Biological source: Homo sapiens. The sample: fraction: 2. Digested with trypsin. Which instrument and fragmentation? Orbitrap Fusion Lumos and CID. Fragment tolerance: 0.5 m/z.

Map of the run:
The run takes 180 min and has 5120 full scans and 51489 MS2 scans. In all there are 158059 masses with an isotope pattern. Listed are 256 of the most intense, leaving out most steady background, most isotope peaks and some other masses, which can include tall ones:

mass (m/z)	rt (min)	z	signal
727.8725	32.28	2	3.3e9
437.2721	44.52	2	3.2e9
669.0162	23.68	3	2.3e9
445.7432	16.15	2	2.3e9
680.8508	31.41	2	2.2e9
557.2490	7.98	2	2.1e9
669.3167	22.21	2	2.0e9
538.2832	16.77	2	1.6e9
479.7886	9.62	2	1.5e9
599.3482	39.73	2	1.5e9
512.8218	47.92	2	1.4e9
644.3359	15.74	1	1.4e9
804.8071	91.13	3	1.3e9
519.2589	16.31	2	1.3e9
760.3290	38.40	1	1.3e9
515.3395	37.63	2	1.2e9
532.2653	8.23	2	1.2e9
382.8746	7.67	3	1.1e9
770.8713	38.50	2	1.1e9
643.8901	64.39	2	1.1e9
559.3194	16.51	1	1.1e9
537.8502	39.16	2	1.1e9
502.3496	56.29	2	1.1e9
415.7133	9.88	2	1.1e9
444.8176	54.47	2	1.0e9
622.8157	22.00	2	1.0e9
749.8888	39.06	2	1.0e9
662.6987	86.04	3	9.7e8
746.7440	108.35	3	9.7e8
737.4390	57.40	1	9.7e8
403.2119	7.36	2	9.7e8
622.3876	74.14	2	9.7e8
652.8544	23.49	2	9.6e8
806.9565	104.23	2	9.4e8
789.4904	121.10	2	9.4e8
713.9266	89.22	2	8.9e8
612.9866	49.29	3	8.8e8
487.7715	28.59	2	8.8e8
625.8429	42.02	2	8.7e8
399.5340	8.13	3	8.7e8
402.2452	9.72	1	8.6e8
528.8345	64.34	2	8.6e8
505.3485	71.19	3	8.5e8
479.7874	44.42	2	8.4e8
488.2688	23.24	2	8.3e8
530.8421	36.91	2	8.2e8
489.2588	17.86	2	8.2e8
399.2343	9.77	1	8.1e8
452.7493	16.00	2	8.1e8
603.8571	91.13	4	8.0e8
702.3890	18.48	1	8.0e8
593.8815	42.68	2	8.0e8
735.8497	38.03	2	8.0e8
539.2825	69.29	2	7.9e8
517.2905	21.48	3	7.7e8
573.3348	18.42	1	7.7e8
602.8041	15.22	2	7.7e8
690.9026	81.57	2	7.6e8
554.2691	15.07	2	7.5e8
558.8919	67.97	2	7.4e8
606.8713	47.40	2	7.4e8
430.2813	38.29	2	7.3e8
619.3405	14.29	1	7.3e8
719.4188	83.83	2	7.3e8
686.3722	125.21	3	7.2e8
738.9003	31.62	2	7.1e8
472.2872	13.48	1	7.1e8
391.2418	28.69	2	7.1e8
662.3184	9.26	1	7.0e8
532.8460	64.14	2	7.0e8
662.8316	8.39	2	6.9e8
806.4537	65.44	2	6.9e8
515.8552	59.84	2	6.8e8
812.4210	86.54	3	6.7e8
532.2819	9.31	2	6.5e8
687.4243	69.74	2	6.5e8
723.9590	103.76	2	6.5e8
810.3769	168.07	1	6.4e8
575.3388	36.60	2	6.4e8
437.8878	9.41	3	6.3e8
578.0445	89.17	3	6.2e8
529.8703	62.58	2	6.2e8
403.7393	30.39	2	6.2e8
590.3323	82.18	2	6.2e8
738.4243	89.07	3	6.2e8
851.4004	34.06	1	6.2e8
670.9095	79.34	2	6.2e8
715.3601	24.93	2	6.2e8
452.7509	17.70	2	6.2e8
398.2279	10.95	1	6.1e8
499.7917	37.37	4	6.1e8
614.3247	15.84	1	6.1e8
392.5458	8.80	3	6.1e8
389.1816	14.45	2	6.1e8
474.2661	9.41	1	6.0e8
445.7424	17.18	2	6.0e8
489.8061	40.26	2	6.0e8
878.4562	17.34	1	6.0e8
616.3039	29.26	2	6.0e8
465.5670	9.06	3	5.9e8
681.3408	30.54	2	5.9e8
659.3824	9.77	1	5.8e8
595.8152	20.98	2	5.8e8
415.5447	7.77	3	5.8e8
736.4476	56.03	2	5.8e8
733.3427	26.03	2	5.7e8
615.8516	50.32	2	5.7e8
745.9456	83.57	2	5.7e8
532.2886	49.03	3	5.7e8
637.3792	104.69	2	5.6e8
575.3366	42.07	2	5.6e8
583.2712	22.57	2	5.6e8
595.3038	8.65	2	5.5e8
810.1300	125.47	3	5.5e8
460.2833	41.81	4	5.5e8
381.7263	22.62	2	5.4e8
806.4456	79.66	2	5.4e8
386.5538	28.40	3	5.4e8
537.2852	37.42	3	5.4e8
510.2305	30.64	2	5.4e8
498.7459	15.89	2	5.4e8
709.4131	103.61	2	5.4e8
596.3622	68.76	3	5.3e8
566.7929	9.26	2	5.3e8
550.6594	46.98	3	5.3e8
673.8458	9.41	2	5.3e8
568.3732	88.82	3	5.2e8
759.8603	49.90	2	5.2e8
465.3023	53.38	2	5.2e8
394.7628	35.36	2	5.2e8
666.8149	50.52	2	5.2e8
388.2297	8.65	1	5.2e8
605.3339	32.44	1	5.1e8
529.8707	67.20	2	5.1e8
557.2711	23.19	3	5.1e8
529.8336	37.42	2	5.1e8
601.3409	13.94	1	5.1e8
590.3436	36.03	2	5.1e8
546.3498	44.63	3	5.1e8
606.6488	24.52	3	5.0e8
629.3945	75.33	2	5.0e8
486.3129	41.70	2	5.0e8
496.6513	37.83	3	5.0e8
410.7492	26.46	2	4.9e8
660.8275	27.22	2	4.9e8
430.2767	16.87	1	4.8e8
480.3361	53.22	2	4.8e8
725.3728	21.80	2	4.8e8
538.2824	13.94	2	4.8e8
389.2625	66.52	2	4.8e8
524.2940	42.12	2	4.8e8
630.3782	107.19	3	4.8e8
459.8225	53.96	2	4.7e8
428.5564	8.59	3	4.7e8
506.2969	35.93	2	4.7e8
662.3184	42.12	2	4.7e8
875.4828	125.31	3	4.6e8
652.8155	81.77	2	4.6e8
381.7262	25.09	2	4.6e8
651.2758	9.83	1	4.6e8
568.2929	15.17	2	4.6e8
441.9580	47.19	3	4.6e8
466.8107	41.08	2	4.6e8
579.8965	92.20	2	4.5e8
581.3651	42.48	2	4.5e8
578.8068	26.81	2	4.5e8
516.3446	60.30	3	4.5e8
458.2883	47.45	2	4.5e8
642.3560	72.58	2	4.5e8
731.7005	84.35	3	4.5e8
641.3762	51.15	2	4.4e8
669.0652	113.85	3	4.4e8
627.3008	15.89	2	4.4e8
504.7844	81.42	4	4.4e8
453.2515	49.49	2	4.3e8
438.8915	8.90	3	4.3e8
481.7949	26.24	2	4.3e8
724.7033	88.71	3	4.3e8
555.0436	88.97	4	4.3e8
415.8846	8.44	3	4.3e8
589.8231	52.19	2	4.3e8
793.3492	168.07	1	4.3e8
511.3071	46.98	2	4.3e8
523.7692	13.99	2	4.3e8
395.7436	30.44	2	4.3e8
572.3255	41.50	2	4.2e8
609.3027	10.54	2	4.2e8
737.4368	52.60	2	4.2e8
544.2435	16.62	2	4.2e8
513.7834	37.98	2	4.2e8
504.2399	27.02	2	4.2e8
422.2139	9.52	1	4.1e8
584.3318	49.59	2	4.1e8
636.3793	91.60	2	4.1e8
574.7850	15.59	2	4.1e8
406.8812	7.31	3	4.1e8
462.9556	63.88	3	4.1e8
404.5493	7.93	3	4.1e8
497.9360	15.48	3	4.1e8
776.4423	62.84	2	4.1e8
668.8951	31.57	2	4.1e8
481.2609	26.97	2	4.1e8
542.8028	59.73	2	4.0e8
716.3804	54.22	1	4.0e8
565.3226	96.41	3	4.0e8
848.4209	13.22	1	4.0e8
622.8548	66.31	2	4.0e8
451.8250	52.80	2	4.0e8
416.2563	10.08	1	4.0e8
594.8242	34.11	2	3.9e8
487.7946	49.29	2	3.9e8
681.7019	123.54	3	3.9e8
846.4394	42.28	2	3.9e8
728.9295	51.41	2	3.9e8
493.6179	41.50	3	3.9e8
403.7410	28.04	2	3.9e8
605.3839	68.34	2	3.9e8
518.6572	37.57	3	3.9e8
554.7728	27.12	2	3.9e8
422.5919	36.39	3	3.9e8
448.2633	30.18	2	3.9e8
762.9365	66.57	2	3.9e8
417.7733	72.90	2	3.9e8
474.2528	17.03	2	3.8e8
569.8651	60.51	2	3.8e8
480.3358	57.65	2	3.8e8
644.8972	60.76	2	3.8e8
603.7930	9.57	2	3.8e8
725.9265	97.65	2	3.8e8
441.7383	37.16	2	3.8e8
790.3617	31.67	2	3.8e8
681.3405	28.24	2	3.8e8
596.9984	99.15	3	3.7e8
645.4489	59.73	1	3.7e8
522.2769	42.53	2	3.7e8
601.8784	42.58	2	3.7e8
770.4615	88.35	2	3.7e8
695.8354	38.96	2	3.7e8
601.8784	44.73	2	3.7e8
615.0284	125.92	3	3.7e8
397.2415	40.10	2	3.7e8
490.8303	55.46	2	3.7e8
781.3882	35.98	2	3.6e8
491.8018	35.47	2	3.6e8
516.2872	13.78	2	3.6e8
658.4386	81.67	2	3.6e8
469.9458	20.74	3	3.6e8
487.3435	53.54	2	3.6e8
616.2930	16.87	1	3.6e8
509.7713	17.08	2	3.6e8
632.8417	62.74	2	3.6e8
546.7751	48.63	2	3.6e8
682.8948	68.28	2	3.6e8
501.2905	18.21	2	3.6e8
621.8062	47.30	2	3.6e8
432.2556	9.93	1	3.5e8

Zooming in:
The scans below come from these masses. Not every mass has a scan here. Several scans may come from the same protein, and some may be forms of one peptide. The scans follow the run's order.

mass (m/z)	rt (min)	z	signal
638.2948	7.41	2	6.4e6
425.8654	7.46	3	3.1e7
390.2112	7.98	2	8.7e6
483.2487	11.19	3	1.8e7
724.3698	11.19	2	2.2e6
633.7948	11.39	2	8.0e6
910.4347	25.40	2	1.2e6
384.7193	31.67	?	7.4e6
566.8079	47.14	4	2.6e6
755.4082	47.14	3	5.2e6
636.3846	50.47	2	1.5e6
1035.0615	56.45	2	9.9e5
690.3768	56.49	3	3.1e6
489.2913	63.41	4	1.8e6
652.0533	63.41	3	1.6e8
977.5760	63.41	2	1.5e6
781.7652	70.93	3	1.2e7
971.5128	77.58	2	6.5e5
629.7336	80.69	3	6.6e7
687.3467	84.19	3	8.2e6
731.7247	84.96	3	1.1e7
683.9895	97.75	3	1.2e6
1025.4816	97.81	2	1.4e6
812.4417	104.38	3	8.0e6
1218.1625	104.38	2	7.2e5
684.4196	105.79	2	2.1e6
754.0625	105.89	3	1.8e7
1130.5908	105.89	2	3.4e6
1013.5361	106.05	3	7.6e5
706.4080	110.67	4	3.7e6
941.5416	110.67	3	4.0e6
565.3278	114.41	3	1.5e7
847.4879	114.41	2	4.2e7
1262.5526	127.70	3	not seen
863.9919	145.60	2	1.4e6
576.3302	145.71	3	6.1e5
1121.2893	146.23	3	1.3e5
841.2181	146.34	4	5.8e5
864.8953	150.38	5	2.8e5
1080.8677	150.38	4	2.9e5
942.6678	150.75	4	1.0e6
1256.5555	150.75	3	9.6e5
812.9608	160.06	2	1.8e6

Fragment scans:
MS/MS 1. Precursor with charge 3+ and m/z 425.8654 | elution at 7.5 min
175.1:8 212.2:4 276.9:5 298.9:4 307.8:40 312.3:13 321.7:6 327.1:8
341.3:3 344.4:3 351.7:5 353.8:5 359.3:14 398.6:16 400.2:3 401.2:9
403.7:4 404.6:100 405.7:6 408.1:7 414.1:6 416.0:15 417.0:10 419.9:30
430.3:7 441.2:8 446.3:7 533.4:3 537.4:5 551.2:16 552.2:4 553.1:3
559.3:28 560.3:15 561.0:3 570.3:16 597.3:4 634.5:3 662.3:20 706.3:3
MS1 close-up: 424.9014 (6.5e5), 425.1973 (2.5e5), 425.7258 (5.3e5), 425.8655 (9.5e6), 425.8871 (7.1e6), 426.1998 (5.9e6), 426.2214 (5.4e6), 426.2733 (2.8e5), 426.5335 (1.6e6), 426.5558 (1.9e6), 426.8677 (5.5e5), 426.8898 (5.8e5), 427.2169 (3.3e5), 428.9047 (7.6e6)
Peptide candidates:
  (tmt)-EAEM(ox)EEHR (99%)
From: Eukaryotic translation initiation factor 4 gamma 1 (EIF4G1, Q04637)
Labelled peaks:
175.1: y1
312.3: y2
353.8: b4^2+
359.3: b1
419.9: prec-H2O^3+
430.3: b2
441.2: y3
551.2: b7^2+
559.3: b3
570.3: y4
706.3: b4

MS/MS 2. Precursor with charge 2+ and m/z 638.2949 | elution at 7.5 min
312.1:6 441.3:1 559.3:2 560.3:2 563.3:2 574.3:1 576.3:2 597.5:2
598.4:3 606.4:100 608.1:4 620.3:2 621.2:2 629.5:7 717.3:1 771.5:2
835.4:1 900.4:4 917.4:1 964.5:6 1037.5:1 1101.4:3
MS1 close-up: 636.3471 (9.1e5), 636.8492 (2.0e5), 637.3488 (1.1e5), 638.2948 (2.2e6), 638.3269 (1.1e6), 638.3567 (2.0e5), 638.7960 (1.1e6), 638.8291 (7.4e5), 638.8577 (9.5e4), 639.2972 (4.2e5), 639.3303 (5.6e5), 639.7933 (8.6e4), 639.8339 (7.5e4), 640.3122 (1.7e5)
The same neutral mass as scan 1, in a different charge state and at about the same time. Shared peaks include that scan's b3, y2 and y3.
Peptide candidates:
  (tmt)-EAEM(ox)EEHR (99%)
From: Eukaryotic translation initiation factor 4 gamma 1 (EIF4G1, Q04637)
Labelled peaks:
312.1: y2
441.3: y3
559.3: b3
629.5: prec-H2O^2+
835.4: b5
900.4: y7-NH3
964.5: b6
1101.4: b7

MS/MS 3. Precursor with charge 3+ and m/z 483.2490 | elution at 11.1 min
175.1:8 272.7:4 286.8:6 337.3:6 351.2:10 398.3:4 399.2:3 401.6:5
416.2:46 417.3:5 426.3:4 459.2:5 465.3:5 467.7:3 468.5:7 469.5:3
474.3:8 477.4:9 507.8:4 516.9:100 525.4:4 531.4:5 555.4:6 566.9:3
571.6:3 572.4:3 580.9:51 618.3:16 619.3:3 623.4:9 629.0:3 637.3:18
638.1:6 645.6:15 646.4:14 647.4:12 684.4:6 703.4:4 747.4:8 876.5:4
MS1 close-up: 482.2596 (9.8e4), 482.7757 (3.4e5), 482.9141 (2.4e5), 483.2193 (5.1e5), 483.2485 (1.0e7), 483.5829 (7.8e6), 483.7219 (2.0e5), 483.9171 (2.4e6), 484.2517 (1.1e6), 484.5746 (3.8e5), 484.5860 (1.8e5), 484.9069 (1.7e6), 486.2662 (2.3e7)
Peptide candidates:
  (tmt)-GREEESDQIR (99%)
From: Pre-mRNA-splicing factor ATP-dependent RNA helicase PRP16 (DHX38, Q92620)
Labelled peaks:
175.1: y1
286.8: b3^2+
351.2: b4^2+
398.3: y3-H2O
416.2: y3
417.3: y3 M+1
426.3: b2-NH3
459.2: b6^2+
477.4: prec-H2O^3+
516.9: b7^2+
531.4: y4
555.4: b3-NH3
580.9: b8^2+
618.3: y5
619.3: y5 M+1
637.3: b9^2+
684.4: b4-NH3
747.4: y6
876.5: y7

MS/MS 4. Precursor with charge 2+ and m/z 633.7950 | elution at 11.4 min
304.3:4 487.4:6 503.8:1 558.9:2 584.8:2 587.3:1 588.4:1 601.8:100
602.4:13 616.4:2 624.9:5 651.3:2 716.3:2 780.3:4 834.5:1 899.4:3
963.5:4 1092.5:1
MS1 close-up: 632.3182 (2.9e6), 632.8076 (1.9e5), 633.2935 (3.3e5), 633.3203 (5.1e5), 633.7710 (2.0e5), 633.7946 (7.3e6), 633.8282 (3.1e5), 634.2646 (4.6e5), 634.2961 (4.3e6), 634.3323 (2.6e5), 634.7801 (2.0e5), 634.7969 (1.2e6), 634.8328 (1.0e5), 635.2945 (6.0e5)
Peptide candidates:
  (tmt)-AADEAM(ox)EER (90%)
From: tRNA (guanine(26)-N(2))-dimethyltransferase (TRMT1, Q9NXH9)
Labelled peaks:
304.3: y2
487.4: b3
616.4: b4
624.9: prec-H2O^2+
651.3: y5
780.3: y6
834.5: b6
963.5: b7
1092.5: b8

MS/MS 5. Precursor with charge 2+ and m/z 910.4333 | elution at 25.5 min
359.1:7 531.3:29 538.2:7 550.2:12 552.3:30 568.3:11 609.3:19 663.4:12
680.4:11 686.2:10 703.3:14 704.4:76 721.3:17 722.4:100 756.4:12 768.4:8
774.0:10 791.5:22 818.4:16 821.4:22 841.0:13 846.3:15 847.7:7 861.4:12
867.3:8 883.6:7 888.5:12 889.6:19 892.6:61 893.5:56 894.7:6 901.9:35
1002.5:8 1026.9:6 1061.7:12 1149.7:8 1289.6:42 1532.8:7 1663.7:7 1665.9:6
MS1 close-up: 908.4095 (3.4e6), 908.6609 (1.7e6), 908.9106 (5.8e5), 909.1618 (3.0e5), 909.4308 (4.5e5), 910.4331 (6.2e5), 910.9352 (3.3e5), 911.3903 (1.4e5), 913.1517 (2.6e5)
Peptide candidates:
  (tmt)-EGDTSVNENQDLNR (90%)
From: Lysosomal-trafficking regulator (LYST, Q99698)
Labelled peaks:
359.1: b1
531.3: b3
703.3: y12^2+
722.4: y13-H2O^2+
818.4: b6
888.5: y7
901.9: prec-H2O^2+
1002.5: y8
1061.7: b8
1289.6: y11

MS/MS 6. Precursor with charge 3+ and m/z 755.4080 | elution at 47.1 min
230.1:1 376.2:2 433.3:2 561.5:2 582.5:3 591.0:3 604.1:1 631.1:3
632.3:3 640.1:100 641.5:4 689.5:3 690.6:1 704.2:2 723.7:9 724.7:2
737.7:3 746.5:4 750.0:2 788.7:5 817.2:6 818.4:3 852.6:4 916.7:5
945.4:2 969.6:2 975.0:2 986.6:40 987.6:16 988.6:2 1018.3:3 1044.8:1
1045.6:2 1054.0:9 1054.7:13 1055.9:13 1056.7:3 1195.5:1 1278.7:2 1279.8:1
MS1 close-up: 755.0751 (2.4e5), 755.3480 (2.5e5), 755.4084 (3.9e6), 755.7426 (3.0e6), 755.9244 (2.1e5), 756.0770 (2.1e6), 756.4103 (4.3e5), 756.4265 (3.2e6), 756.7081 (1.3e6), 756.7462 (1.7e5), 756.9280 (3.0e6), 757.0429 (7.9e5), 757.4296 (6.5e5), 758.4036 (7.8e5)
Peptide candidates:
  (tmt)-SWESSK(tmt)DPAEQQGK(tmt) (99%)
From: Eukaryotic translation initiation factor 4 gamma 1 (EIF4G1, Q04637)
Labelled peaks:
376.2: y1
433.3: y2
561.5: y3
640.1: b7^2+
689.5: y4
690.6: y4 M+1
723.7: b9^2+
788.7: b10^2+
817.2: y11^2+
852.6: b11^2+
916.7: b12^2+
975.0: y13^2+
986.6: y7
987.6: y7 M+1
1278.7: b7
1279.8: b7 M+1

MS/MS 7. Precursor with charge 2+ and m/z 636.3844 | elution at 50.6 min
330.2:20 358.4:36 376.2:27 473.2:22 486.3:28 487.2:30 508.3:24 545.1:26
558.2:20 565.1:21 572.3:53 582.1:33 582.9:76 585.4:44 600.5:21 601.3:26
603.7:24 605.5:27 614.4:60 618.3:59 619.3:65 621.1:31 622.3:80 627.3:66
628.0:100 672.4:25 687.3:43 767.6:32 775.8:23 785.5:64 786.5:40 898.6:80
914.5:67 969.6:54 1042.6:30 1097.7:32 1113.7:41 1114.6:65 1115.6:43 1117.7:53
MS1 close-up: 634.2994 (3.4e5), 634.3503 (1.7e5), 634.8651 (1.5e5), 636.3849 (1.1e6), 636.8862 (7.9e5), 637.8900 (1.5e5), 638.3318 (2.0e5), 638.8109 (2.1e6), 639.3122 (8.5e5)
Peptide candidates:
  (tmt)-QQVSLLAQR (99%)
From: Histone-lysine N-methyltransferase 2D (KMT2D, O14686)
Labelled peaks:
330.2: a1
358.4: b1
486.3: b2
487.2: y4
585.4: b3
600.5: y5
627.3: prec-H2O^2+
672.4: b4
687.3: y6
785.5: b5
786.5: y7
898.6: b6
914.5: y8
969.6: b7
1097.7: b8

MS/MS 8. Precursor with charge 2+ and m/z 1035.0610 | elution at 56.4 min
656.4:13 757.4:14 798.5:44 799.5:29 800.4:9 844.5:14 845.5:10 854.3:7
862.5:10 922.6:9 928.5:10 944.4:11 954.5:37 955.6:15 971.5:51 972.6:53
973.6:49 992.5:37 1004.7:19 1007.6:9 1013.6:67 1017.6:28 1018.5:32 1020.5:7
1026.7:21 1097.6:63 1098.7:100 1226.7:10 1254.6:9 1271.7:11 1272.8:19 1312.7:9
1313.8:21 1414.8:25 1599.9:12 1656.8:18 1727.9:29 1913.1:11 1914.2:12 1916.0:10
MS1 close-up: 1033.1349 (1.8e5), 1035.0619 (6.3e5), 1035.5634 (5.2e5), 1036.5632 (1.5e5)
Peptide candidates:
  (tmt)-LAGGQTSQPTTPLTSPQR (90%)
From: Ubiquitin conjugation factor E4 B (UBE4B, O95155)
Labelled peaks:
656.4: b5
757.4: b6
798.5: y7
799.5: y7 M+1
844.5: b7
954.5: b8-H2O
972.6: b8
1097.6: y10
1254.6: b11-NH3
1271.7: b11
1312.7: y12

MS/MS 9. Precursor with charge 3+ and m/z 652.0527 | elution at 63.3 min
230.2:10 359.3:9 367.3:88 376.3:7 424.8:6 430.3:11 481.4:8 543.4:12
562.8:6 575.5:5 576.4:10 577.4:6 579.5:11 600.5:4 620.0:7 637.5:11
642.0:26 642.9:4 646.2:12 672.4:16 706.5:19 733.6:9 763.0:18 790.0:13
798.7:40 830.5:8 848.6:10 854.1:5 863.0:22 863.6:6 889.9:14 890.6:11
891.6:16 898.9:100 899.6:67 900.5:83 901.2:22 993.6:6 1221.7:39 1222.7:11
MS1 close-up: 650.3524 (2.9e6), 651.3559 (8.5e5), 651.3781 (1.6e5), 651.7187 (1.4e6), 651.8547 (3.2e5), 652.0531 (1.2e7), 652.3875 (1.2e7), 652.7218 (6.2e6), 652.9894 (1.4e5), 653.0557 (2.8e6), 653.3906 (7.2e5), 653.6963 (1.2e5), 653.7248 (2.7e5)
Peptide candidates:
  (tmt)-EAIEGTYIDK(tmt)K(tmt) (99%)
From: Small ribosomal subunit protein uS17 (RPS11, P62280)
Labelled peaks:
359.3: b1
367.3: y2^2+
376.3: y1
424.8: y3^2+
430.3: b2
481.4: y4^2+
543.4: b3
562.8: y5^2+
642.0: y7^2+
646.2: prec-H2O^3+
672.4: b4
706.5: y8^2+
733.6: y2
763.0: y9^2+
798.7: y10^2+
830.5: b6
848.6: y3
993.6: b7
1221.7: b9
1222.7: b9 M+1

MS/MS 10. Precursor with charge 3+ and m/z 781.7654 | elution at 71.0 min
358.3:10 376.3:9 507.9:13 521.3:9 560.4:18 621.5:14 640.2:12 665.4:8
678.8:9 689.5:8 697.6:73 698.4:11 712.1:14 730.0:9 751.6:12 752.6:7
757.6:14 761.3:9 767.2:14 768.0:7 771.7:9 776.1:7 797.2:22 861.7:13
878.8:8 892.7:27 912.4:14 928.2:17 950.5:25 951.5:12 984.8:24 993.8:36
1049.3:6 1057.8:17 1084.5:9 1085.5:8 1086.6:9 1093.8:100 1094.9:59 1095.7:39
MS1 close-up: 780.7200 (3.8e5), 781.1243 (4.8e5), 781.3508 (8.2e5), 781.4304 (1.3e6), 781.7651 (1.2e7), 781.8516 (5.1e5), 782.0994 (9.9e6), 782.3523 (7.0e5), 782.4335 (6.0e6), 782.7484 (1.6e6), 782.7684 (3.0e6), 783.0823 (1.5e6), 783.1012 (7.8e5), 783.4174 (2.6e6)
Peptide candidates:
  (tmt)-QYTEAVK(tmt)DC(cam)TEALK(tmt) (99%)
From: Mitochondrial import receptor subunit TOM34 (TOMM34, Q15785)
Labelled peaks:
358.3: b1 or y1-H2O
376.3: y1
521.3: b2
560.4: y3
640.2: b7^2+
689.5: y4
697.6: b8^2+
712.1: y8^2+
751.6: b4
752.6: b4 M+1
776.1: prec-H2O^3+
797.2: y10^2+
861.7: y11^2+
892.7: b11^2+
912.4: y12^2+
928.2: b12^2+
950.5: y6
951.5: y6 M+1
984.8: b13^2+ or y13-H2O^2+
993.8: y13^2+

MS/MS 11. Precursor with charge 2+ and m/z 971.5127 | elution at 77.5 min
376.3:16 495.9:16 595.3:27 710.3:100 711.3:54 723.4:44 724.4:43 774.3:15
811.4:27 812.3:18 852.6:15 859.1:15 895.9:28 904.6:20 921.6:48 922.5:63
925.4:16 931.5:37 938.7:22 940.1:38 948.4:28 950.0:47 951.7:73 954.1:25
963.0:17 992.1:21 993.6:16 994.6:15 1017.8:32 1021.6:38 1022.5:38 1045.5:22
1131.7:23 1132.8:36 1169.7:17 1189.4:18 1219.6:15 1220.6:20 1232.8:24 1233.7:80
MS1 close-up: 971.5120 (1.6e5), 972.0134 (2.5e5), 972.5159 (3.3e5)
Peptide candidates:
  (tmt)-YSDDTPLPTPSYK(tmt) (99%)
From: Pre-mRNA-splicing factor ATP-dependent RNA helicase PRP16 (DHX38, Q92620)
Labelled peaks:
376.3: y1
595.3: b3
710.3: b4
711.3: b4 M+1
723.4: y4
811.4: b5
812.3: b5 M+1
904.6: y6-NH3
921.6: y6
993.6: a7
1021.6: b7
1131.7: y8
1219.6: b9
1232.8: y9

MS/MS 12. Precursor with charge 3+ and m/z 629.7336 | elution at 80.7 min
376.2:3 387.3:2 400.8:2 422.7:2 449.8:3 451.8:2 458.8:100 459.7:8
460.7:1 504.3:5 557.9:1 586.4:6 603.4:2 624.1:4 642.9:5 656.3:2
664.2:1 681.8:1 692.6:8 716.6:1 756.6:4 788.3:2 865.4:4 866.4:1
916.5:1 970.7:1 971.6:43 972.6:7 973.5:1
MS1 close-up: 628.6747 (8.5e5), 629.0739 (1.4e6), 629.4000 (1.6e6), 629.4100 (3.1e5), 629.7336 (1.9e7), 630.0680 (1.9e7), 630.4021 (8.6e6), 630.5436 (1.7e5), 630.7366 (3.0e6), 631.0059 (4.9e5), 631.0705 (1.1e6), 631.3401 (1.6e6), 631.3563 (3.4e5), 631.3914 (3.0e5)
Peptide candidates:
  (tmt)-TK(tmt)IDPSALVQK(tmt) (99%)
From: Ribosome biogenesis protein SLX9 homolog (SLX9, Q9NSI2)
Labelled peaks:
376.2: y1
458.8: b4^2+
504.3: y2
603.4: y3
642.9: b8^2+
692.6: b9^2+
756.6: b10^2+
971.6: y7
972.6: y7 M+1

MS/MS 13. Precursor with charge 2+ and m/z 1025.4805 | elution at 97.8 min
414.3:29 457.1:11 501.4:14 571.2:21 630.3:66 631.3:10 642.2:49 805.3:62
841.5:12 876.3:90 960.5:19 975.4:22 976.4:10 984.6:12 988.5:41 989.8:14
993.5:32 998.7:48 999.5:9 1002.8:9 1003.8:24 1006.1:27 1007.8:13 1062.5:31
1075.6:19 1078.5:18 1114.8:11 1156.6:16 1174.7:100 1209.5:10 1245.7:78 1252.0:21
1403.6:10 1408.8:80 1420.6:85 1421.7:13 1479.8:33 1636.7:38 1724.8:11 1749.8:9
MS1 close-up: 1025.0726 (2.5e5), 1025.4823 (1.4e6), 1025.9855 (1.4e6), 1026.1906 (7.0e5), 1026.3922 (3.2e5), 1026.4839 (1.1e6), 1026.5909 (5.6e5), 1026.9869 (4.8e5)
Peptide candidates:
  (tmt)-AISEPNFSVAYANMC(triox)R (85%)
From: Eukaryotic translation initiation factor 4 gamma 1 (EIF4G1, Q04637)
Labelled peaks:
414.3: b2
457.1: y3
501.4: b3
571.2: y4
630.3: b4
631.3: b4 M+1
642.2: y5
805.3: y6
841.5: b6
876.3: y7
960.5: a7
975.4: y8
976.4: y8 M+1
988.5: b7
1062.5: y9
1075.6: b8
1156.6: b9-H2O
1174.7: b9
1209.5: y10
1245.7: b10
1403.6: y12-NH3
1408.8: b11
1420.6: y12
1421.7: y12 M+1
1479.8: b12
1636.7: y14
1724.8: b14
1749.8: y15

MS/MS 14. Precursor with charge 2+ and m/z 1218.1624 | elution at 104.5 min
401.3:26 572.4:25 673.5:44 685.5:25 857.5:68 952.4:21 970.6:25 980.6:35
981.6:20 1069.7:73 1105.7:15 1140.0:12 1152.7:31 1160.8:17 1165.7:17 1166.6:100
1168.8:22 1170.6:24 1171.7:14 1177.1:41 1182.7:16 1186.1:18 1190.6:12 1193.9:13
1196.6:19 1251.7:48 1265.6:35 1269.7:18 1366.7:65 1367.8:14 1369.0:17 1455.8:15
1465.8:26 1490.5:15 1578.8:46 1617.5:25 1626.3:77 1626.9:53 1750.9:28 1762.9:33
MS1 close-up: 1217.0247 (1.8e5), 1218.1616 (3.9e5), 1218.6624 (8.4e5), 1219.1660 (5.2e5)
Peptide candidates:
  (tmt)-DVQIGDIVTVGEC(triox)RPLSK(tmt) (85%)
From: Small ribosomal subunit protein uS17 (RPS11, P62280)
Labelled peaks:
572.4: b3
673.5: y4
685.5: b4
857.5: b6
952.4: b7-H2O
970.6: b7
980.6: y6
981.6: y6 M+1
1069.7: b8
1152.7: b9-H2O
1166.6: y8
1170.6: b9
1171.7: b9 M+1
1251.7: b10-H2O
1265.6: y9
1269.7: b10
1366.7: y10
1367.8: y10 M+1
1455.8: b12
1465.8: y11
1578.8: y12
1750.9: y14
1762.9: b14

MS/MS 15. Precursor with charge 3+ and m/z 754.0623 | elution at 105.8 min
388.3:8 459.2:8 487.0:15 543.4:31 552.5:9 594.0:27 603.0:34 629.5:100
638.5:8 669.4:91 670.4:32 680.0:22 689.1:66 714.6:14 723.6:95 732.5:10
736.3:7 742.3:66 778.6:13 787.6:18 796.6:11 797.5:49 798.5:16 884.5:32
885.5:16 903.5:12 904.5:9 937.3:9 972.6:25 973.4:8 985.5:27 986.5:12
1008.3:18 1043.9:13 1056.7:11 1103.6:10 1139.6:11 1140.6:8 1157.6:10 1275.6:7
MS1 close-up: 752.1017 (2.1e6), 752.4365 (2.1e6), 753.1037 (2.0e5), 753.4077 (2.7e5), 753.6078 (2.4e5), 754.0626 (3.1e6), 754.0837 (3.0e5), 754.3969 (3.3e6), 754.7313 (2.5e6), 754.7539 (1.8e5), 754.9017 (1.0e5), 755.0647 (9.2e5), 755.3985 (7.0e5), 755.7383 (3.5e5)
Peptide candidates:
  (tmt)-DENPFASLTATSQPIAAAAR (99%)
From: Ubiquitin conjugation factor E4 B (UBE4B, O95155)
Labelled peaks:
388.3: y4
459.2: y5
552.5: b8^2+
603.0: b9^2+
629.5: b10-H2O^2+
638.5: b10^2+
669.4: y7
670.4: y7 M+1
689.1: b11^2+
723.6: b12-H2O^2+
732.5: b12^2+
787.6: b13-H2O^2+
796.6: b13^2+
797.5: y8
798.5: y8 M+1
884.5: y9
885.5: y9 M+1
903.5: b6
937.3: b16^2+
972.6: b17^2+ or b7-H2O
985.5: y10
986.5: y10 M+1
1008.3: b18^2+
1043.9: b19^2+
1056.7: y11
1103.6: b8
1157.6: y12
1275.6: b10

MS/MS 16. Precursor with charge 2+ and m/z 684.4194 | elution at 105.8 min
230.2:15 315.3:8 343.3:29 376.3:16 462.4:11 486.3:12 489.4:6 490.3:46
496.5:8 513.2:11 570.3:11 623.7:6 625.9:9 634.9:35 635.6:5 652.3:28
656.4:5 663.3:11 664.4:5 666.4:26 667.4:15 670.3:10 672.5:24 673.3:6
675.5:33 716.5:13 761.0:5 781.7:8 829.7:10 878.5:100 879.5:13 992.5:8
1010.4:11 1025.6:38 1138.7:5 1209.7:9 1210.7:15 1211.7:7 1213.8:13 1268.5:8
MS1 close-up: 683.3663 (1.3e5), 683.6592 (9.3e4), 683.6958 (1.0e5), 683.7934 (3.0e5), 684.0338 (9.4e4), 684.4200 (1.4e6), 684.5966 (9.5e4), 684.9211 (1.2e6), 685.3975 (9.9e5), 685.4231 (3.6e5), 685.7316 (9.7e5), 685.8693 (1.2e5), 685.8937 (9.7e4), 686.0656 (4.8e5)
Peptide candidates:
  (tmt)-LFPEYLK(tmt) (99%)
From: Histone-lysine N-methyltransferase 2D (KMT2D, O14686)
Labelled peaks:
315.3: a1
343.3: b1
376.3: y1
462.4: a2
489.4: y2
490.3: b2
513.2: y6^2+
570.3: b3-NH3
675.5: prec-H2O^2+
716.5: b4
781.7: y4
878.5: y5
879.5: b5
992.5: b6
1025.6: y6

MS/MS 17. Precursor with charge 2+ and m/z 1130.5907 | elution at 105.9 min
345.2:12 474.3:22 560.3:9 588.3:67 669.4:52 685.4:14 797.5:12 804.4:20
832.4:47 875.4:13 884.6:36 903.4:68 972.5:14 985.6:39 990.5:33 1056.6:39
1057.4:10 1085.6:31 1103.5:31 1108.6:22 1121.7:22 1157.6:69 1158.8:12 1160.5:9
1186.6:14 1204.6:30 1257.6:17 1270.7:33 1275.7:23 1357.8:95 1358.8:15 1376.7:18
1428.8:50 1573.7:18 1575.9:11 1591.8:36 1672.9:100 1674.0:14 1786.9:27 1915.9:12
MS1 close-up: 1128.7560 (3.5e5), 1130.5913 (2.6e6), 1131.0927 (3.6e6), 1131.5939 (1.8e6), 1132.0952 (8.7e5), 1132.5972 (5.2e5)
The same neutral mass as scan 15, at another charge and at about the same time. Shared peaks include that scan's b8, b10, y7, y8, y9, y10, y11 and y12.
Peptide candidates:
  (tmt)-DENPFASLTATSQPIAAAAR (99%)
From: Ubiquitin conjugation factor E4 B (UBE4B, O95155)
Labelled peaks:
345.2: b1
474.3: b2
560.3: a3
588.3: b3
669.4: y7
685.4: b4
797.5: y8
804.4: a5
832.4: b5
875.4: a6
884.6: y9
903.4: b6
972.5: b7-H2O
985.6: y10
990.5: b7
1056.6: y11
1057.4: y11 M+1
1085.6: b8-H2O
1103.5: b8
1121.7: prec-H2O^2+
1157.6: y12
1158.8: y12 M+1
1186.6: b9-H2O
1204.6: b9
1257.6: b10-H2O
1270.7: y13
1275.7: b10
1357.8: y14
1358.8: y14 M+1
1376.7: b11
1428.8: y15
1573.7: b13-H2O
1575.9: y16
1591.8: b13
1672.9: y17
1674.0: y17 M+1
1786.9: y18
1915.9: y19

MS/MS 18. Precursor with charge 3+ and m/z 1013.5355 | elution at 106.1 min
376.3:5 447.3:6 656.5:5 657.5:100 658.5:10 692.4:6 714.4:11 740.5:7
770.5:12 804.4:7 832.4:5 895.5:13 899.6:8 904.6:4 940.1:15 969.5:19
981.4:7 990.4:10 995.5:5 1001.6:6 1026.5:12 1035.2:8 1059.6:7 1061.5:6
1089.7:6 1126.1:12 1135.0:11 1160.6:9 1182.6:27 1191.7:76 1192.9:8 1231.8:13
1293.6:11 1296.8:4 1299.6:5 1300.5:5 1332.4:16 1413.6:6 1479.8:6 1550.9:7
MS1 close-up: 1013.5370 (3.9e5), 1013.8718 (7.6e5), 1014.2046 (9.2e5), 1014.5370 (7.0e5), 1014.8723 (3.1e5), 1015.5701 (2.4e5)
Peptide candidates:
  (tmt)-GQAGGGGPGTGPGLGEAGSLATC(cam)ELPLAK(tmt) (99%)
From: Methionine-R-sulfoxide reductase B2, mitochondrial (MSRB2, Q9Y3D2)
Labelled peaks:
376.3: y1
447.3: y2
657.5: y4
658.5: y4 M+1
714.4: b7
740.5: b16^2+
770.5: y5
804.4: b18^2+
895.5: b20-H2O^2+
899.6: y6
904.6: b20^2+
940.1: b21^2+
969.5: b10
990.4: b22^2+
1026.5: b11
1059.6: y7
1061.5: b23-H2O^2+
1126.1: b24-H2O^2+
1135.0: b24^2+
1160.6: y8
1182.6: b25-H2O^2+ or y23-H2O^2+
1191.7: b25^2+ or y23^2+
1231.8: y9
1293.6: b14
1296.8: b27^2+
1332.4: b28^2+
1479.8: b16
1550.9: b17

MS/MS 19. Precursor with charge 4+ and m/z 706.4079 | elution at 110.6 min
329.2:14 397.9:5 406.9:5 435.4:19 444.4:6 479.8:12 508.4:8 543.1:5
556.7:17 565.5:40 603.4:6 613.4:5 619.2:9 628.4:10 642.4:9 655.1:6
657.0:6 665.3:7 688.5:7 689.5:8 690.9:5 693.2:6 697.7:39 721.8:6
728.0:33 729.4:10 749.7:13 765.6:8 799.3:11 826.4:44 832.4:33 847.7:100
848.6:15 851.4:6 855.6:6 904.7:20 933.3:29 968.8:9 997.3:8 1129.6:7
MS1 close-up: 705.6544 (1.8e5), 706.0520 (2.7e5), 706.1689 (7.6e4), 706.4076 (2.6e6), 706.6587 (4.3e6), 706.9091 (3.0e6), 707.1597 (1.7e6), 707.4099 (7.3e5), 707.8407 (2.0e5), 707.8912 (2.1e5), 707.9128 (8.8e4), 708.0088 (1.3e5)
Peptide candidates:
  (tmt)-ADVLTTGAGNPVGDK(tmt)LNVITVGPR (99%)
From: Catalase (CAT, P04040)
Labelled peaks:
329.2: y3
479.8: b8^2+
508.4: b9^2+
565.5: y14^3+ or b10^2+
603.4: y15^3+
628.4: b4
642.4: y6
729.4: b5
749.7: y12^2+ or b14^2+
799.3: y13^2+
847.7: y14^2+
855.6: y8
904.7: y15^2+
933.3: y16^2+
968.8: y17^2+
997.3: y18^2+
1129.6: b10

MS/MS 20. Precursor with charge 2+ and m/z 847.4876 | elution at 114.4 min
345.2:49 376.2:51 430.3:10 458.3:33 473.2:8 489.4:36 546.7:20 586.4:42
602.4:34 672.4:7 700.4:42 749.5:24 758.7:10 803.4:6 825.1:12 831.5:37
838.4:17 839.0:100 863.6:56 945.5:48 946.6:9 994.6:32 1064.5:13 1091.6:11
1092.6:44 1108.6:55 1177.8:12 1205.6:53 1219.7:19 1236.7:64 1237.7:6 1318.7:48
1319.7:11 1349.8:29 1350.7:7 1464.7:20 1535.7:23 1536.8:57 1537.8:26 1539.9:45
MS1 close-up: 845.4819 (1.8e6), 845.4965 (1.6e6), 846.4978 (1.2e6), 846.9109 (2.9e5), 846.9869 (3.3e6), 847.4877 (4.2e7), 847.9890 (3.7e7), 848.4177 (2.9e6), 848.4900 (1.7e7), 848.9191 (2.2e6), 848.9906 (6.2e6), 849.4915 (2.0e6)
Peptide candidates:
  (tmt)-DIQNMNFLLK(tmt) (99%)
From: Kinectin (KTN1, Q86UP2)
Labelled peaks:
345.2: b1
376.2: y1
430.3: a2
458.3: b2
473.2: b6^2+
489.4: y2
586.4: b3
602.4: y3
672.4: a4
700.4: b4
749.5: y4
803.4: a5
831.5: b5
838.4: prec-H2O^2+
863.6: y5
945.5: b6
946.6: b6 M+1
994.6: y6
1064.5: a7
1091.6: y7-NH3
1092.6: b7
1108.6: y7
1205.6: b8
1219.7: y8-NH3
1236.7: y8
1237.7: y8 M+1
1318.7: b9
1319.7: b9 M+1
1349.8: y9
1350.7: y9 M+1

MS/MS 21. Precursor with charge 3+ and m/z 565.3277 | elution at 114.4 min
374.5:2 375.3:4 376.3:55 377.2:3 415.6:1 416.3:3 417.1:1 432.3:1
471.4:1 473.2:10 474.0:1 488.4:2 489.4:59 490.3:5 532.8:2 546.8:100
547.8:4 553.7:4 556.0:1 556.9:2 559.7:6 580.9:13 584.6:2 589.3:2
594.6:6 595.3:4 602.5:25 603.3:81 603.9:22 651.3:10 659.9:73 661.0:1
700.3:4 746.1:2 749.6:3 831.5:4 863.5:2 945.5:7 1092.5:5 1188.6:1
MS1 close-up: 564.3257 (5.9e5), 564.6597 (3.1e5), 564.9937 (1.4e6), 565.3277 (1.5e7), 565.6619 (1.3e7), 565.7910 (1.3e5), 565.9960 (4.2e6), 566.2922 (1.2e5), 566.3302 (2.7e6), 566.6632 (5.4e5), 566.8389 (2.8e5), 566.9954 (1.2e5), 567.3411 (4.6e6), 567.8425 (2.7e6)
The same neutral mass as scan 20, at another charge and at about the same time. The peaks in common include that scan's b6, b6^2+, b7, y1, y2, y3, y4 and y5.
Peptide candidates:
  (tmt)-DIQNMNFLLK(tmt) (99%)
From: Kinectin (KTN1, Q86UP2)
Labelled peaks:
375.3: y4^2+
376.3: y1
377.2: y1 M+1
416.3: b5^2+
473.2: b6^2+
489.4: y2
490.3: y2 M+1
546.8: b7^2+
559.7: prec-H2O^3+
594.6: b8-H2O^2+
602.5: y3
603.3: b8^2+
651.3: b9-H2O^2+ or b9-NH3^2+
659.9: b9^2+
700.3: b4
749.6: y4
831.5: b5
863.5: y5
945.5: b6
1092.5: b7

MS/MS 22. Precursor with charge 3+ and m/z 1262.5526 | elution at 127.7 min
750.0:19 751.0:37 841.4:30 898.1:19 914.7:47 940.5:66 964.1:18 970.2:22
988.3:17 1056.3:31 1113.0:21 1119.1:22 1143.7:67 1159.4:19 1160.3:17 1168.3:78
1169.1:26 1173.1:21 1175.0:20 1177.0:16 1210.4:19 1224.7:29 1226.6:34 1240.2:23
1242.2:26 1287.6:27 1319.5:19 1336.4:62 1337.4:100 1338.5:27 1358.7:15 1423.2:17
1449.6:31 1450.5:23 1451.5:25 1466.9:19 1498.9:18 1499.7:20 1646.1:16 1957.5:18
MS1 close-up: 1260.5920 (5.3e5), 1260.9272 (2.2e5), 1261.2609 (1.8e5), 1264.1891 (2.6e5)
Peptide candidates:
  (tmt)-AGAPDEAVC(cam)GENVSQIYC(cam)ALLGC(cam)M(ox)DDYTTDSR at M+2 (60%)
From: Tubulin-specific chaperone D (TBCD, Q9BTW9), if the peptide is right
Labelled peaks:
841.4: b7
914.7: b16^2+
940.5: b8
1168.3: b20^2+
1224.7: b21^2+
1319.5: y11-NH3
1336.4: y11
1449.6: y12
1450.5: y12 M+1
1499.7: b13

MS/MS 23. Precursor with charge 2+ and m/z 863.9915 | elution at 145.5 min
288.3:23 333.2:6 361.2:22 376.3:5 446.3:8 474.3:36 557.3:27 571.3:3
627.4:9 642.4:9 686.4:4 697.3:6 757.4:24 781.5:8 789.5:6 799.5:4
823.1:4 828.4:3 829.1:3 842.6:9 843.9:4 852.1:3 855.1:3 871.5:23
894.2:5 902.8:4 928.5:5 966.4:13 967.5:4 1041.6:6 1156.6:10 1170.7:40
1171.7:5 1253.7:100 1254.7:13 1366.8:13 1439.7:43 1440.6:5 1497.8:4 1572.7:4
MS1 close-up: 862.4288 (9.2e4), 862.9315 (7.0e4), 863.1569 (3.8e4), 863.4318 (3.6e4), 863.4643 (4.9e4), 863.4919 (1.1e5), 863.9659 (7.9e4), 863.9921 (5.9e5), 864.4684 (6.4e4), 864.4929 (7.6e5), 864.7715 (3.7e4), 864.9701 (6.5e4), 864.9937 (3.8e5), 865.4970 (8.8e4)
Peptide candidates:
  (tmt)-MLPPLFLEPGDLR (99%)
From: Cytochrome c oxidase subunit 2 (MT-CO2, P00403)
Labelled peaks:
288.3: y2
333.2: a1
361.2: b1
446.3: a2
474.3: b2
557.3: y5
571.3: b3
627.4: y11^2+
686.4: y6
781.5: b5
799.5: y7
855.1: prec-H2O^2+
1041.6: b7
1156.6: y10
1170.7: b8
1171.7: b8 M+1
1253.7: y11
1254.7: y11 M+1
1366.8: y12
1439.7: b11
1440.6: b11 M+1

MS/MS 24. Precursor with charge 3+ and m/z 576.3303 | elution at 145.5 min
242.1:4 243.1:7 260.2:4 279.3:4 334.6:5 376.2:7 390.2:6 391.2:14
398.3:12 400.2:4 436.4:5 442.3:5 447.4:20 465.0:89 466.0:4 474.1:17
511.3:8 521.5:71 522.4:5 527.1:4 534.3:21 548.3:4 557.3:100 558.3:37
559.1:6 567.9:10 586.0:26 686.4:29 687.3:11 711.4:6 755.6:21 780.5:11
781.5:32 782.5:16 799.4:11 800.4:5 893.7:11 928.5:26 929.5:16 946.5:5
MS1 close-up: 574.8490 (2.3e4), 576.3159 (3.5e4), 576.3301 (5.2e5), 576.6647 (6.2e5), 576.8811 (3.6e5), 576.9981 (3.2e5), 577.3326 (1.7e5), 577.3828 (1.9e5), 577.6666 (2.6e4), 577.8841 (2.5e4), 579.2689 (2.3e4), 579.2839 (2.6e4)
Same neutral mass as scan 23, in a different charge state and at about the same time. The peaks in common include scan 23's b5, y5, y6 and y7.
Peptide candidates:
  (tmt)-MLPPLFLEPGDLR (90%)
From: Cytochrome c oxidase subunit 2 (MT-CO2, P00403)
Labelled peaks:
279.3: y5^2+
391.2: y7-H2O^2+ or b5^2+
400.2: y7^2+
442.3: y4-H2O
465.0: b6^2+
474.1: y8^2+
521.5: b7^2+
557.3: y5
558.3: y5 M+1
586.0: b8^2+
686.4: y6
687.3: y6 M+1
711.4: b11-H2O^2+
781.5: b5
782.5: b5 M+1
799.4: y7
800.4: y7 M+1
928.5: b6
929.5: b6 M+1
946.5: y8

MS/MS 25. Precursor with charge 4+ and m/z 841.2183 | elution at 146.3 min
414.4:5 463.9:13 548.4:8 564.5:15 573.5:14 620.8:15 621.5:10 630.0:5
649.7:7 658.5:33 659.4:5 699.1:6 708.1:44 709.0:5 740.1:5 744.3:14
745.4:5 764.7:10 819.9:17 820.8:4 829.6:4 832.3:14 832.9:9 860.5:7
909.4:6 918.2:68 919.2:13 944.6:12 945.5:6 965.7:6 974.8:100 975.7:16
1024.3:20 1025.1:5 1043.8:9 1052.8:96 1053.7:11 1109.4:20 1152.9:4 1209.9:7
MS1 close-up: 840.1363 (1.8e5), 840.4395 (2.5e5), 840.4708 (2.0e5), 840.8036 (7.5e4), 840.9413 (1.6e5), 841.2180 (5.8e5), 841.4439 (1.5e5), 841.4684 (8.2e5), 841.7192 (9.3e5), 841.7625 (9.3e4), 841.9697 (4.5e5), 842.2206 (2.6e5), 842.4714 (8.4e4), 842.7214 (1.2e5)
Peptide candidates:
  (tmt)-GFNPVTVNSLGVLN(deam)GAQLFSLNK(tmt)DELR (75%)
From: Epidermal growth factor receptor kinase substrate 8 (EPS8, Q12929), if the peptide is right
Labelled peaks:
548.4: b3
573.5: b9^2+
658.5: b11^2+
708.1: b12^2+
740.1: y18^3+
744.3: b5
745.4: b5 M+1
764.7: b13^2+
832.3: y12^2+
860.5: y13^2+
918.2: y14^2+
944.6: b7
945.5: b7 M+1
965.7: y15-H2O^2+
974.8: y15^2+
1024.3: y16^2+
1043.8: y17-H2O^2+
1052.8: y17^2+
1109.4: y18^2+
1152.9: y19^2+
1209.9: y20^2+

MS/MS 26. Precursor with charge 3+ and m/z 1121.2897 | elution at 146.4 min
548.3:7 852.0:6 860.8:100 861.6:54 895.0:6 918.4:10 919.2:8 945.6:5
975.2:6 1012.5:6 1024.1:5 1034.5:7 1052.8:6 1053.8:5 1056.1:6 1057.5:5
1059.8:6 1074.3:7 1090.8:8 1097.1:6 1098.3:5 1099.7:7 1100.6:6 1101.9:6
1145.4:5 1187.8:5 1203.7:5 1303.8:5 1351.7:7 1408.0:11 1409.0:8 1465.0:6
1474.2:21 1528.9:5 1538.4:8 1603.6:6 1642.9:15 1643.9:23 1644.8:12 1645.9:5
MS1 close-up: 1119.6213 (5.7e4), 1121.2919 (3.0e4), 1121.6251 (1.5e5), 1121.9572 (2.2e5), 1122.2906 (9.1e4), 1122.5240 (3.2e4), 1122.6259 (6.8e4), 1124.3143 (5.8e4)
Peptide candidates:
  (tmt)-GFNPVTVNSLGVLN(deam)GAQLFSLNK(tmt)DELR (80%)
From: Epidermal growth factor receptor kinase substrate 8 (EPS8, Q12929), if the peptide is right
Labelled peaks:
548.3: b3
860.8: y13^2+
918.4: y14^2+
1024.1: y16^2+
1052.8: y17^2+
1099.7: y7-NH3
1203.7: y8
1408.0: y24^2+
1528.9: b25-H2O^2+
1642.9: b14

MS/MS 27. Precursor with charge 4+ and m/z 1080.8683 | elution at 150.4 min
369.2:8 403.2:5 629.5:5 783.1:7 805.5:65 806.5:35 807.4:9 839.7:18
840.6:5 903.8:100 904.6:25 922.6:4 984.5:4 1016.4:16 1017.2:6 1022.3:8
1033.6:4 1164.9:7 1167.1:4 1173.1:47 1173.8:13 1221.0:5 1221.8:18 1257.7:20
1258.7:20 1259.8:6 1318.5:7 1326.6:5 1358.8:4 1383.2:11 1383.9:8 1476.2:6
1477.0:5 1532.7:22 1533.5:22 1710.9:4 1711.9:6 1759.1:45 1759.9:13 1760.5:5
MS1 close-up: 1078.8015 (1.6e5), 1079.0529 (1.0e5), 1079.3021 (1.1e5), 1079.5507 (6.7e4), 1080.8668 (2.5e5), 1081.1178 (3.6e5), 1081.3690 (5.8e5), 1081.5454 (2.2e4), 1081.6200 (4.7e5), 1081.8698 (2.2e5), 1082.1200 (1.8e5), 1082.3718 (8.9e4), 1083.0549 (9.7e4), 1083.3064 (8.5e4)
Peptide candidates:
  (tmt)-K(tmt)PGILGDSPLGALQPGAQPANPLLGELPAGGGLPPELPPR (90%)
From: Ribonucleoprotein PTB-binding 1 (RAVER1, Q8IY67)
Labelled peaks:
369.2: y3
403.2: y7^2+
629.5: y13^2+
783.1: b12^2+
805.5: y7
806.5: y7 M+1
839.7: b13^2+
903.8: b14^2+
1016.4: b17^2+
1033.6: y21^2+
1221.0: b21^2+
1257.7: y13
1326.6: b23^2+
1383.2: b24^2+
1476.2: b26^2+
1532.7: b27^2+

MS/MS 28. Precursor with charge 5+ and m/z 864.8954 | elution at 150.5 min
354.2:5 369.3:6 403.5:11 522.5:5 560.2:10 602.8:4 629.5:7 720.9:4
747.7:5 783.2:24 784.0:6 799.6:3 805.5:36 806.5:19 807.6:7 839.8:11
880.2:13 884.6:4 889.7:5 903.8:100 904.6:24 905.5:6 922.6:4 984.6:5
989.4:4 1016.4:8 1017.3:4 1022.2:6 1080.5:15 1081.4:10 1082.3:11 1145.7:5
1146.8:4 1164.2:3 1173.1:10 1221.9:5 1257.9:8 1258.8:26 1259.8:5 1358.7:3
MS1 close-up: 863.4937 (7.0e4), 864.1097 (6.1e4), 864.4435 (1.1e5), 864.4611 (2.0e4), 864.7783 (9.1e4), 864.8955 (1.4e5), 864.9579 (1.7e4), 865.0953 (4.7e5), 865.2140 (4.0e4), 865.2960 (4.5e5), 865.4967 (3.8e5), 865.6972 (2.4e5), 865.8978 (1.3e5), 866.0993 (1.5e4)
Same neutral mass as scan 27, in a different charge state and at about the same time. The peaks in common include that scan's b13^2+, b14^2+, b17^2+, y3, y7, y7^2+, y13 and y13^2+.
Peptide candidates:
  (tmt)-K(tmt)PGILGDSPLGALQPGAQPANPLLGELPAGGGLPPELPPR (90%)
From: Ribonucleoprotein PTB-binding 1 (RAVER1, Q8IY67)
Labelled peaks:
369.3: y3
403.5: y7^2+
629.5: y13^2+
747.7: b11^2+
783.2: b12^2+
805.5: y7
806.5: y7 M+1
839.8: b13^2+
903.8: b14^2+
1016.4: b17^2+
1080.5: b18^2+
1145.7: y23^2+
1164.2: b20^2+
1257.9: y13

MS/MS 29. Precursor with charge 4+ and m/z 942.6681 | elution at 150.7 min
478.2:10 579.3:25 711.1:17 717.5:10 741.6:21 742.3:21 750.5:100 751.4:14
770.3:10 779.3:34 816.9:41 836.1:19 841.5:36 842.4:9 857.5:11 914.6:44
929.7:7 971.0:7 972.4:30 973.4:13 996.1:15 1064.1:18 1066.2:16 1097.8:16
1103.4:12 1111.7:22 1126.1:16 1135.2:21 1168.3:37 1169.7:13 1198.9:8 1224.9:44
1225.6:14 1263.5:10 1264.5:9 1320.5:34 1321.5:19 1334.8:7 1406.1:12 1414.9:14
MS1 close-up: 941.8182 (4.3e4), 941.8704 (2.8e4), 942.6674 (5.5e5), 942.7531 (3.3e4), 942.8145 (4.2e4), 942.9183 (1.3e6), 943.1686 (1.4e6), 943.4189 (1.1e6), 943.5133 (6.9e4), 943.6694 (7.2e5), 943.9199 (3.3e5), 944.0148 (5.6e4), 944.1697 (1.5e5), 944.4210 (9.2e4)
Peptide candidates:
  (tmt)-AGAPDEAVC(cam)GENVSQIYC(cam)ALLGC(cam)MDDYTTDSR (90%)
From: Tubulin-specific chaperone D (TBCD, Q9BTW9)
Labelled peaks:
478.2: y4
579.3: y5
717.5: y12^2+
742.3: y6
750.5: b13^2+
770.3: b6
841.5: b7
842.4: b7 M+1
857.5: y7
914.6: b16^2+
971.0: y16^2+
972.4: y8
973.4: y8 M+1
996.1: b17^2+
1103.4: y9
1111.7: b19^2+
1126.1: y19-H2O^2+
1135.2: y19^2+
1168.3: b20^2+
1224.9: b21^2+
1263.5: y10
1264.5: y10 M+1
1320.5: y11
1321.5: y11 M+1
1334.8: y23^2+
1406.1: y24-NH3^2+ or y24-H2O^2+
1414.9: y24^2+

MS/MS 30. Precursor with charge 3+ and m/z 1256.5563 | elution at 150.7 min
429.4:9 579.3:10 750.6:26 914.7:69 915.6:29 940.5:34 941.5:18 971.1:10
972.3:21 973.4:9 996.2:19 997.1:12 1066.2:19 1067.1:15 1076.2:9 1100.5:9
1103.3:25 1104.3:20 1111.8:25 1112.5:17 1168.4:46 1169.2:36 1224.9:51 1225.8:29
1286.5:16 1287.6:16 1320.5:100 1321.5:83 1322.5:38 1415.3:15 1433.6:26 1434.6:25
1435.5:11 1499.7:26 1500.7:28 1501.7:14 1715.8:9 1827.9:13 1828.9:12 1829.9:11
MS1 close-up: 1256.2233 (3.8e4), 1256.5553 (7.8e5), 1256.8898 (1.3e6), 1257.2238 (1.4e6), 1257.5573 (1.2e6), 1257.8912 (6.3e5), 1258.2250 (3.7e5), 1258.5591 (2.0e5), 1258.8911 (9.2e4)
The same neutral mass as scan 29, in a different charge state and at about the same time. Recurring here: that scan's b19^2+, b20^2+, b21^2+, y5, y8, y9, y11 and y16^2+.
Peptide candidates:
  (tmt)-AGAPDEAVC(cam)GENVSQIYC(cam)ALLGC(cam)MDDYTTDSR (90%)
From: Tubulin-specific chaperone D (TBCD, Q9BTW9)
Labelled peaks:
429.4: y7^2+ or b3
579.3: y5
750.6: b13^2+
914.7: b16^2+
940.5: b8
941.5: b8 M+1
971.1: y16^2+
972.3: y8
973.4: y8 M+1
996.2: b17^2+
1076.2: b18^2+
1100.5: b9
1103.3: y9
1104.3: y9 M+1
1111.8: b19^2+
1168.4: b20^2+
1224.9: b21^2+
1286.5: b11
1287.6: b11 M+1
1320.5: y11
1321.5: y11 M+1
1433.6: y12
1434.6: y12 M+1
1499.7: b13
1500.7: b13 M+1
1827.9: b16
1828.9: b16 M+1

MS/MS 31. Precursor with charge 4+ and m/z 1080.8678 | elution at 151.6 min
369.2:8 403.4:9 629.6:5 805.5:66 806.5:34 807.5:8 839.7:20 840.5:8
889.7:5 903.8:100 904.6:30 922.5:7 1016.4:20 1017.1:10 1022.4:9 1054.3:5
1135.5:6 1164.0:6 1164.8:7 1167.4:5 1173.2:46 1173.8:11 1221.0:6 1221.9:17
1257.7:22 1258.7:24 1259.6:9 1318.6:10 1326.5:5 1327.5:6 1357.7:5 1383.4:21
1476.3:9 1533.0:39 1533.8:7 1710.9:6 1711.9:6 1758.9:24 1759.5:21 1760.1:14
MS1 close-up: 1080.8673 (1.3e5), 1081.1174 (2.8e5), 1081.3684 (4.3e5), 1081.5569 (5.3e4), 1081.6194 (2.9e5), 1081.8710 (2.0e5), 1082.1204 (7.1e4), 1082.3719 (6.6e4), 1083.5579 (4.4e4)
The same neutral mass as scan 28, in a different charge state. Shared peaks include scan 28's b13^2+, b14^2+, b17^2+, y3, y7, y7^2+, y13 and y13^2+.
Peptide candidates:
  (tmt)-K(tmt)PGILGDSPLGALQPGAQPANPLLGELPAGGGLPPELPPR (90%)
From: Ribonucleoprotein PTB-binding 1 (RAVER1, Q8IY67)
Labelled peaks:
369.2: y3
403.4: y7^2+
629.6: y13^2+
805.5: y7
806.5: y7 M+1
839.7: b13^2+
903.8: b14^2+
1016.4: b17^2+
1221.0: b21^2+
1257.7: y13
1326.5: b23^2+
1476.3: b26^2+
1758.9: b33^2+

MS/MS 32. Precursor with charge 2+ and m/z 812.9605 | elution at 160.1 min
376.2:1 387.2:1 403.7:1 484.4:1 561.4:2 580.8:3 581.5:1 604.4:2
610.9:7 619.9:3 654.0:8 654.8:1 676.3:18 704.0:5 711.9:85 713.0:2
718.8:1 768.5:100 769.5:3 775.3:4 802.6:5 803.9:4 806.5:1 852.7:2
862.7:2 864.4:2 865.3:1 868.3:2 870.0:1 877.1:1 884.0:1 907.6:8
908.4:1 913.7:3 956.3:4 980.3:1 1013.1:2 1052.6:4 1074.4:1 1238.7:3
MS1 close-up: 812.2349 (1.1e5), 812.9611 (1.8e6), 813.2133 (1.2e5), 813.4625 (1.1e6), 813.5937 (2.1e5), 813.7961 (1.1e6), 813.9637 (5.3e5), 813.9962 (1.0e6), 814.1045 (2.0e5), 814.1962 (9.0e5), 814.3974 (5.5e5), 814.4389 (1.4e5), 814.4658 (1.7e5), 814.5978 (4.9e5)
Peptide candidates:
  (tmt)-YFAQEAISVLALA (85%)
From: Serine/threonine-protein phosphatase 2A 65 kDa regulatory subunit A beta isoform (PPP2R1B, P30154)
Labelled peaks:
803.9: prec-H2O^2+
1052.6: b7
1238.7: b9

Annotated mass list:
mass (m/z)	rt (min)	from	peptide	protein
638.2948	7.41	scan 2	(tmt)-EAEM(ox)EEHR	EIF4G1
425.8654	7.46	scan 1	(tmt)-EAEM(ox)EEHR	EIF4G1
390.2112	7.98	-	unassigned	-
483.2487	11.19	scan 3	(tmt)-GREEESDQIR	DHX38
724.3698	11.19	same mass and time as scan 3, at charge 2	(tmt)-GREEESDQIR	DHX38
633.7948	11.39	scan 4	(tmt)-AADEAM(ox)EER	TRMT1
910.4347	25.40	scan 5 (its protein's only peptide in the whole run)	(tmt)-EGDTSVNENQDLNR	LYST (rests on one peptide)
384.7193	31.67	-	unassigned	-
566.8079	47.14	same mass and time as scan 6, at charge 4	(tmt)-SWESSK(tmt)DPAEQQGK(tmt)	EIF4G1
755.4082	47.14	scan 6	(tmt)-SWESSK(tmt)DPAEQQGK(tmt)	EIF4G1
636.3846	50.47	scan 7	(tmt)-QQVSLLAQR	KMT2D
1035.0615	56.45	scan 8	(tmt)-LAGGQTSQPTTPLTSPQR	UBE4B
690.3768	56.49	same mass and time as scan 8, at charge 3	(tmt)-LAGGQTSQPTTPLTSPQR	UBE4B
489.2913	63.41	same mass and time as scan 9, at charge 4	(tmt)-EAIEGTYIDK(tmt)K(tmt)	RPS11
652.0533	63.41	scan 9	(tmt)-EAIEGTYIDK(tmt)K(tmt)	RPS11
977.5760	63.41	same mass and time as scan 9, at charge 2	(tmt)-EAIEGTYIDK(tmt)K(tmt)	RPS11
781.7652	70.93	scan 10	(tmt)-QYTEAVK(tmt)DC(cam)TEALK(tmt)	TOMM34
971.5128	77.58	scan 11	(tmt)-YSDDTPLPTPSYK(tmt)	DHX38
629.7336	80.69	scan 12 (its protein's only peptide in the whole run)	(tmt)-TK(tmt)IDPSALVQK(tmt)	SLX9 (rests on one peptide)
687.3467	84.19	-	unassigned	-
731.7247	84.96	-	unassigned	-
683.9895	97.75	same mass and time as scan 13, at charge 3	(tmt)-AISEPNFSVAYANMC(triox)R	EIF4G1
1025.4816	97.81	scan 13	(tmt)-AISEPNFSVAYANMC(triox)R	EIF4G1
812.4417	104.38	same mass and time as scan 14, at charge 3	(tmt)-DVQIGDIVTVGEC(triox)RPLSK(tmt)	RPS11
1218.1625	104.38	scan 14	(tmt)-DVQIGDIVTVGEC(triox)RPLSK(tmt)	RPS11
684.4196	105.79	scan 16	(tmt)-LFPEYLK(tmt)	KMT2D
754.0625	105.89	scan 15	(tmt)-DENPFASLTATSQPIAAAAR	UBE4B
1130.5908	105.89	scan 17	(tmt)-DENPFASLTATSQPIAAAAR	UBE4B
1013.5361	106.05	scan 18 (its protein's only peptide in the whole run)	(tmt)-GQAGGGGPGTGPGLGEAGSLATC(cam)ELPLAK(tmt)	MSRB2 (rests on one peptide)
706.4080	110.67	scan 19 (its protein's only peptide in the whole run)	(tmt)-ADVLTTGAGNPVGDK(tmt)LNVITVGPR	CAT (rests on one peptide)
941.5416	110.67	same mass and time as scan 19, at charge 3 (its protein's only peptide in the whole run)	(tmt)-ADVLTTGAGNPVGDK(tmt)LNVITVGPR	CAT (rests on one peptide)
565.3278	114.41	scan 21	(tmt)-DIQNMNFLLK(tmt)	KTN1
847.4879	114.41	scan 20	(tmt)-DIQNMNFLLK(tmt)	KTN1
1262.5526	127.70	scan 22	(tmt)-AGAPDEAVC(cam)GENVSQIYC(cam)ALLGC(cam)M(ox)DDYTTDSR at M+2 (uncertain)	TBCD, if the peptide is right
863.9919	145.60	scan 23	(tmt)-MLPPLFLEPGDLR	MT-CO2
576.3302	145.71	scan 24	(tmt)-MLPPLFLEPGDLR	MT-CO2
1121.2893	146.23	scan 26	(tmt)-GFNPVTVNSLGVLN(deam)GAQLFSLNK(tmt)DELR (uncertain)	EPS8, if the peptide is right
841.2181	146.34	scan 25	(tmt)-GFNPVTVNSLGVLN(deam)GAQLFSLNK(tmt)DELR (uncertain)	EPS8, if the peptide is right
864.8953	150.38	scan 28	(tmt)-K(tmt)PGILGDSPLGALQPGAQPANPLLGELPAGGGLPPELPPR	RAVER1
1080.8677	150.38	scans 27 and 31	(tmt)-K(tmt)PGILGDSPLGALQPGAQPANPLLGELPAGGGLPPELPPR	RAVER1
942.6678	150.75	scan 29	(tmt)-AGAPDEAVC(cam)GENVSQIYC(cam)ALLGC(cam)MDDYTTDSR	TBCD
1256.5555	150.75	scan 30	(tmt)-AGAPDEAVC(cam)GENVSQIYC(cam)ALLGC(cam)MDDYTTDSR	TBCD
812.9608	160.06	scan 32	(tmt)-YFAQEAISVLALA	PPP2R1B

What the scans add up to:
- Scans 1, 2, 6 and 13: 3 peptides of Eukaryotic translation initiation factor 4 gamma 1 (EIF4G1, Q04637). These scans cover residues 805-820, 1008-1015 and 1562-1575 of its 1599 residues.
- Scans 3 and 11: 2 peptides of Pre-mRNA-splicing factor ATP-dependent RNA helicase PRP16 (DHX38, Q92620). These scans cover residues 261-273 and 989-998 of its 1227 residues.
- Scans 7 and 16: 2 peptides of Histone-lysine N-methyltransferase 2D (KMT2D, O14686). These scans cover residues 3453-3461 and 5283-5289 of its 5537 residues.
- Scans 8, 15 and 17: 2 peptides of Ubiquitin conjugation factor E4 B (UBE4B, O95155). These scans cover residues 17-34 and 218-237 of its 1302 residues.
- Scans 9 and 14: 2 peptides of Small ribosomal subunit protein uS17 (RPS11, P62280). These scans cover residues 49-59 and 119-136 of its 158 residues.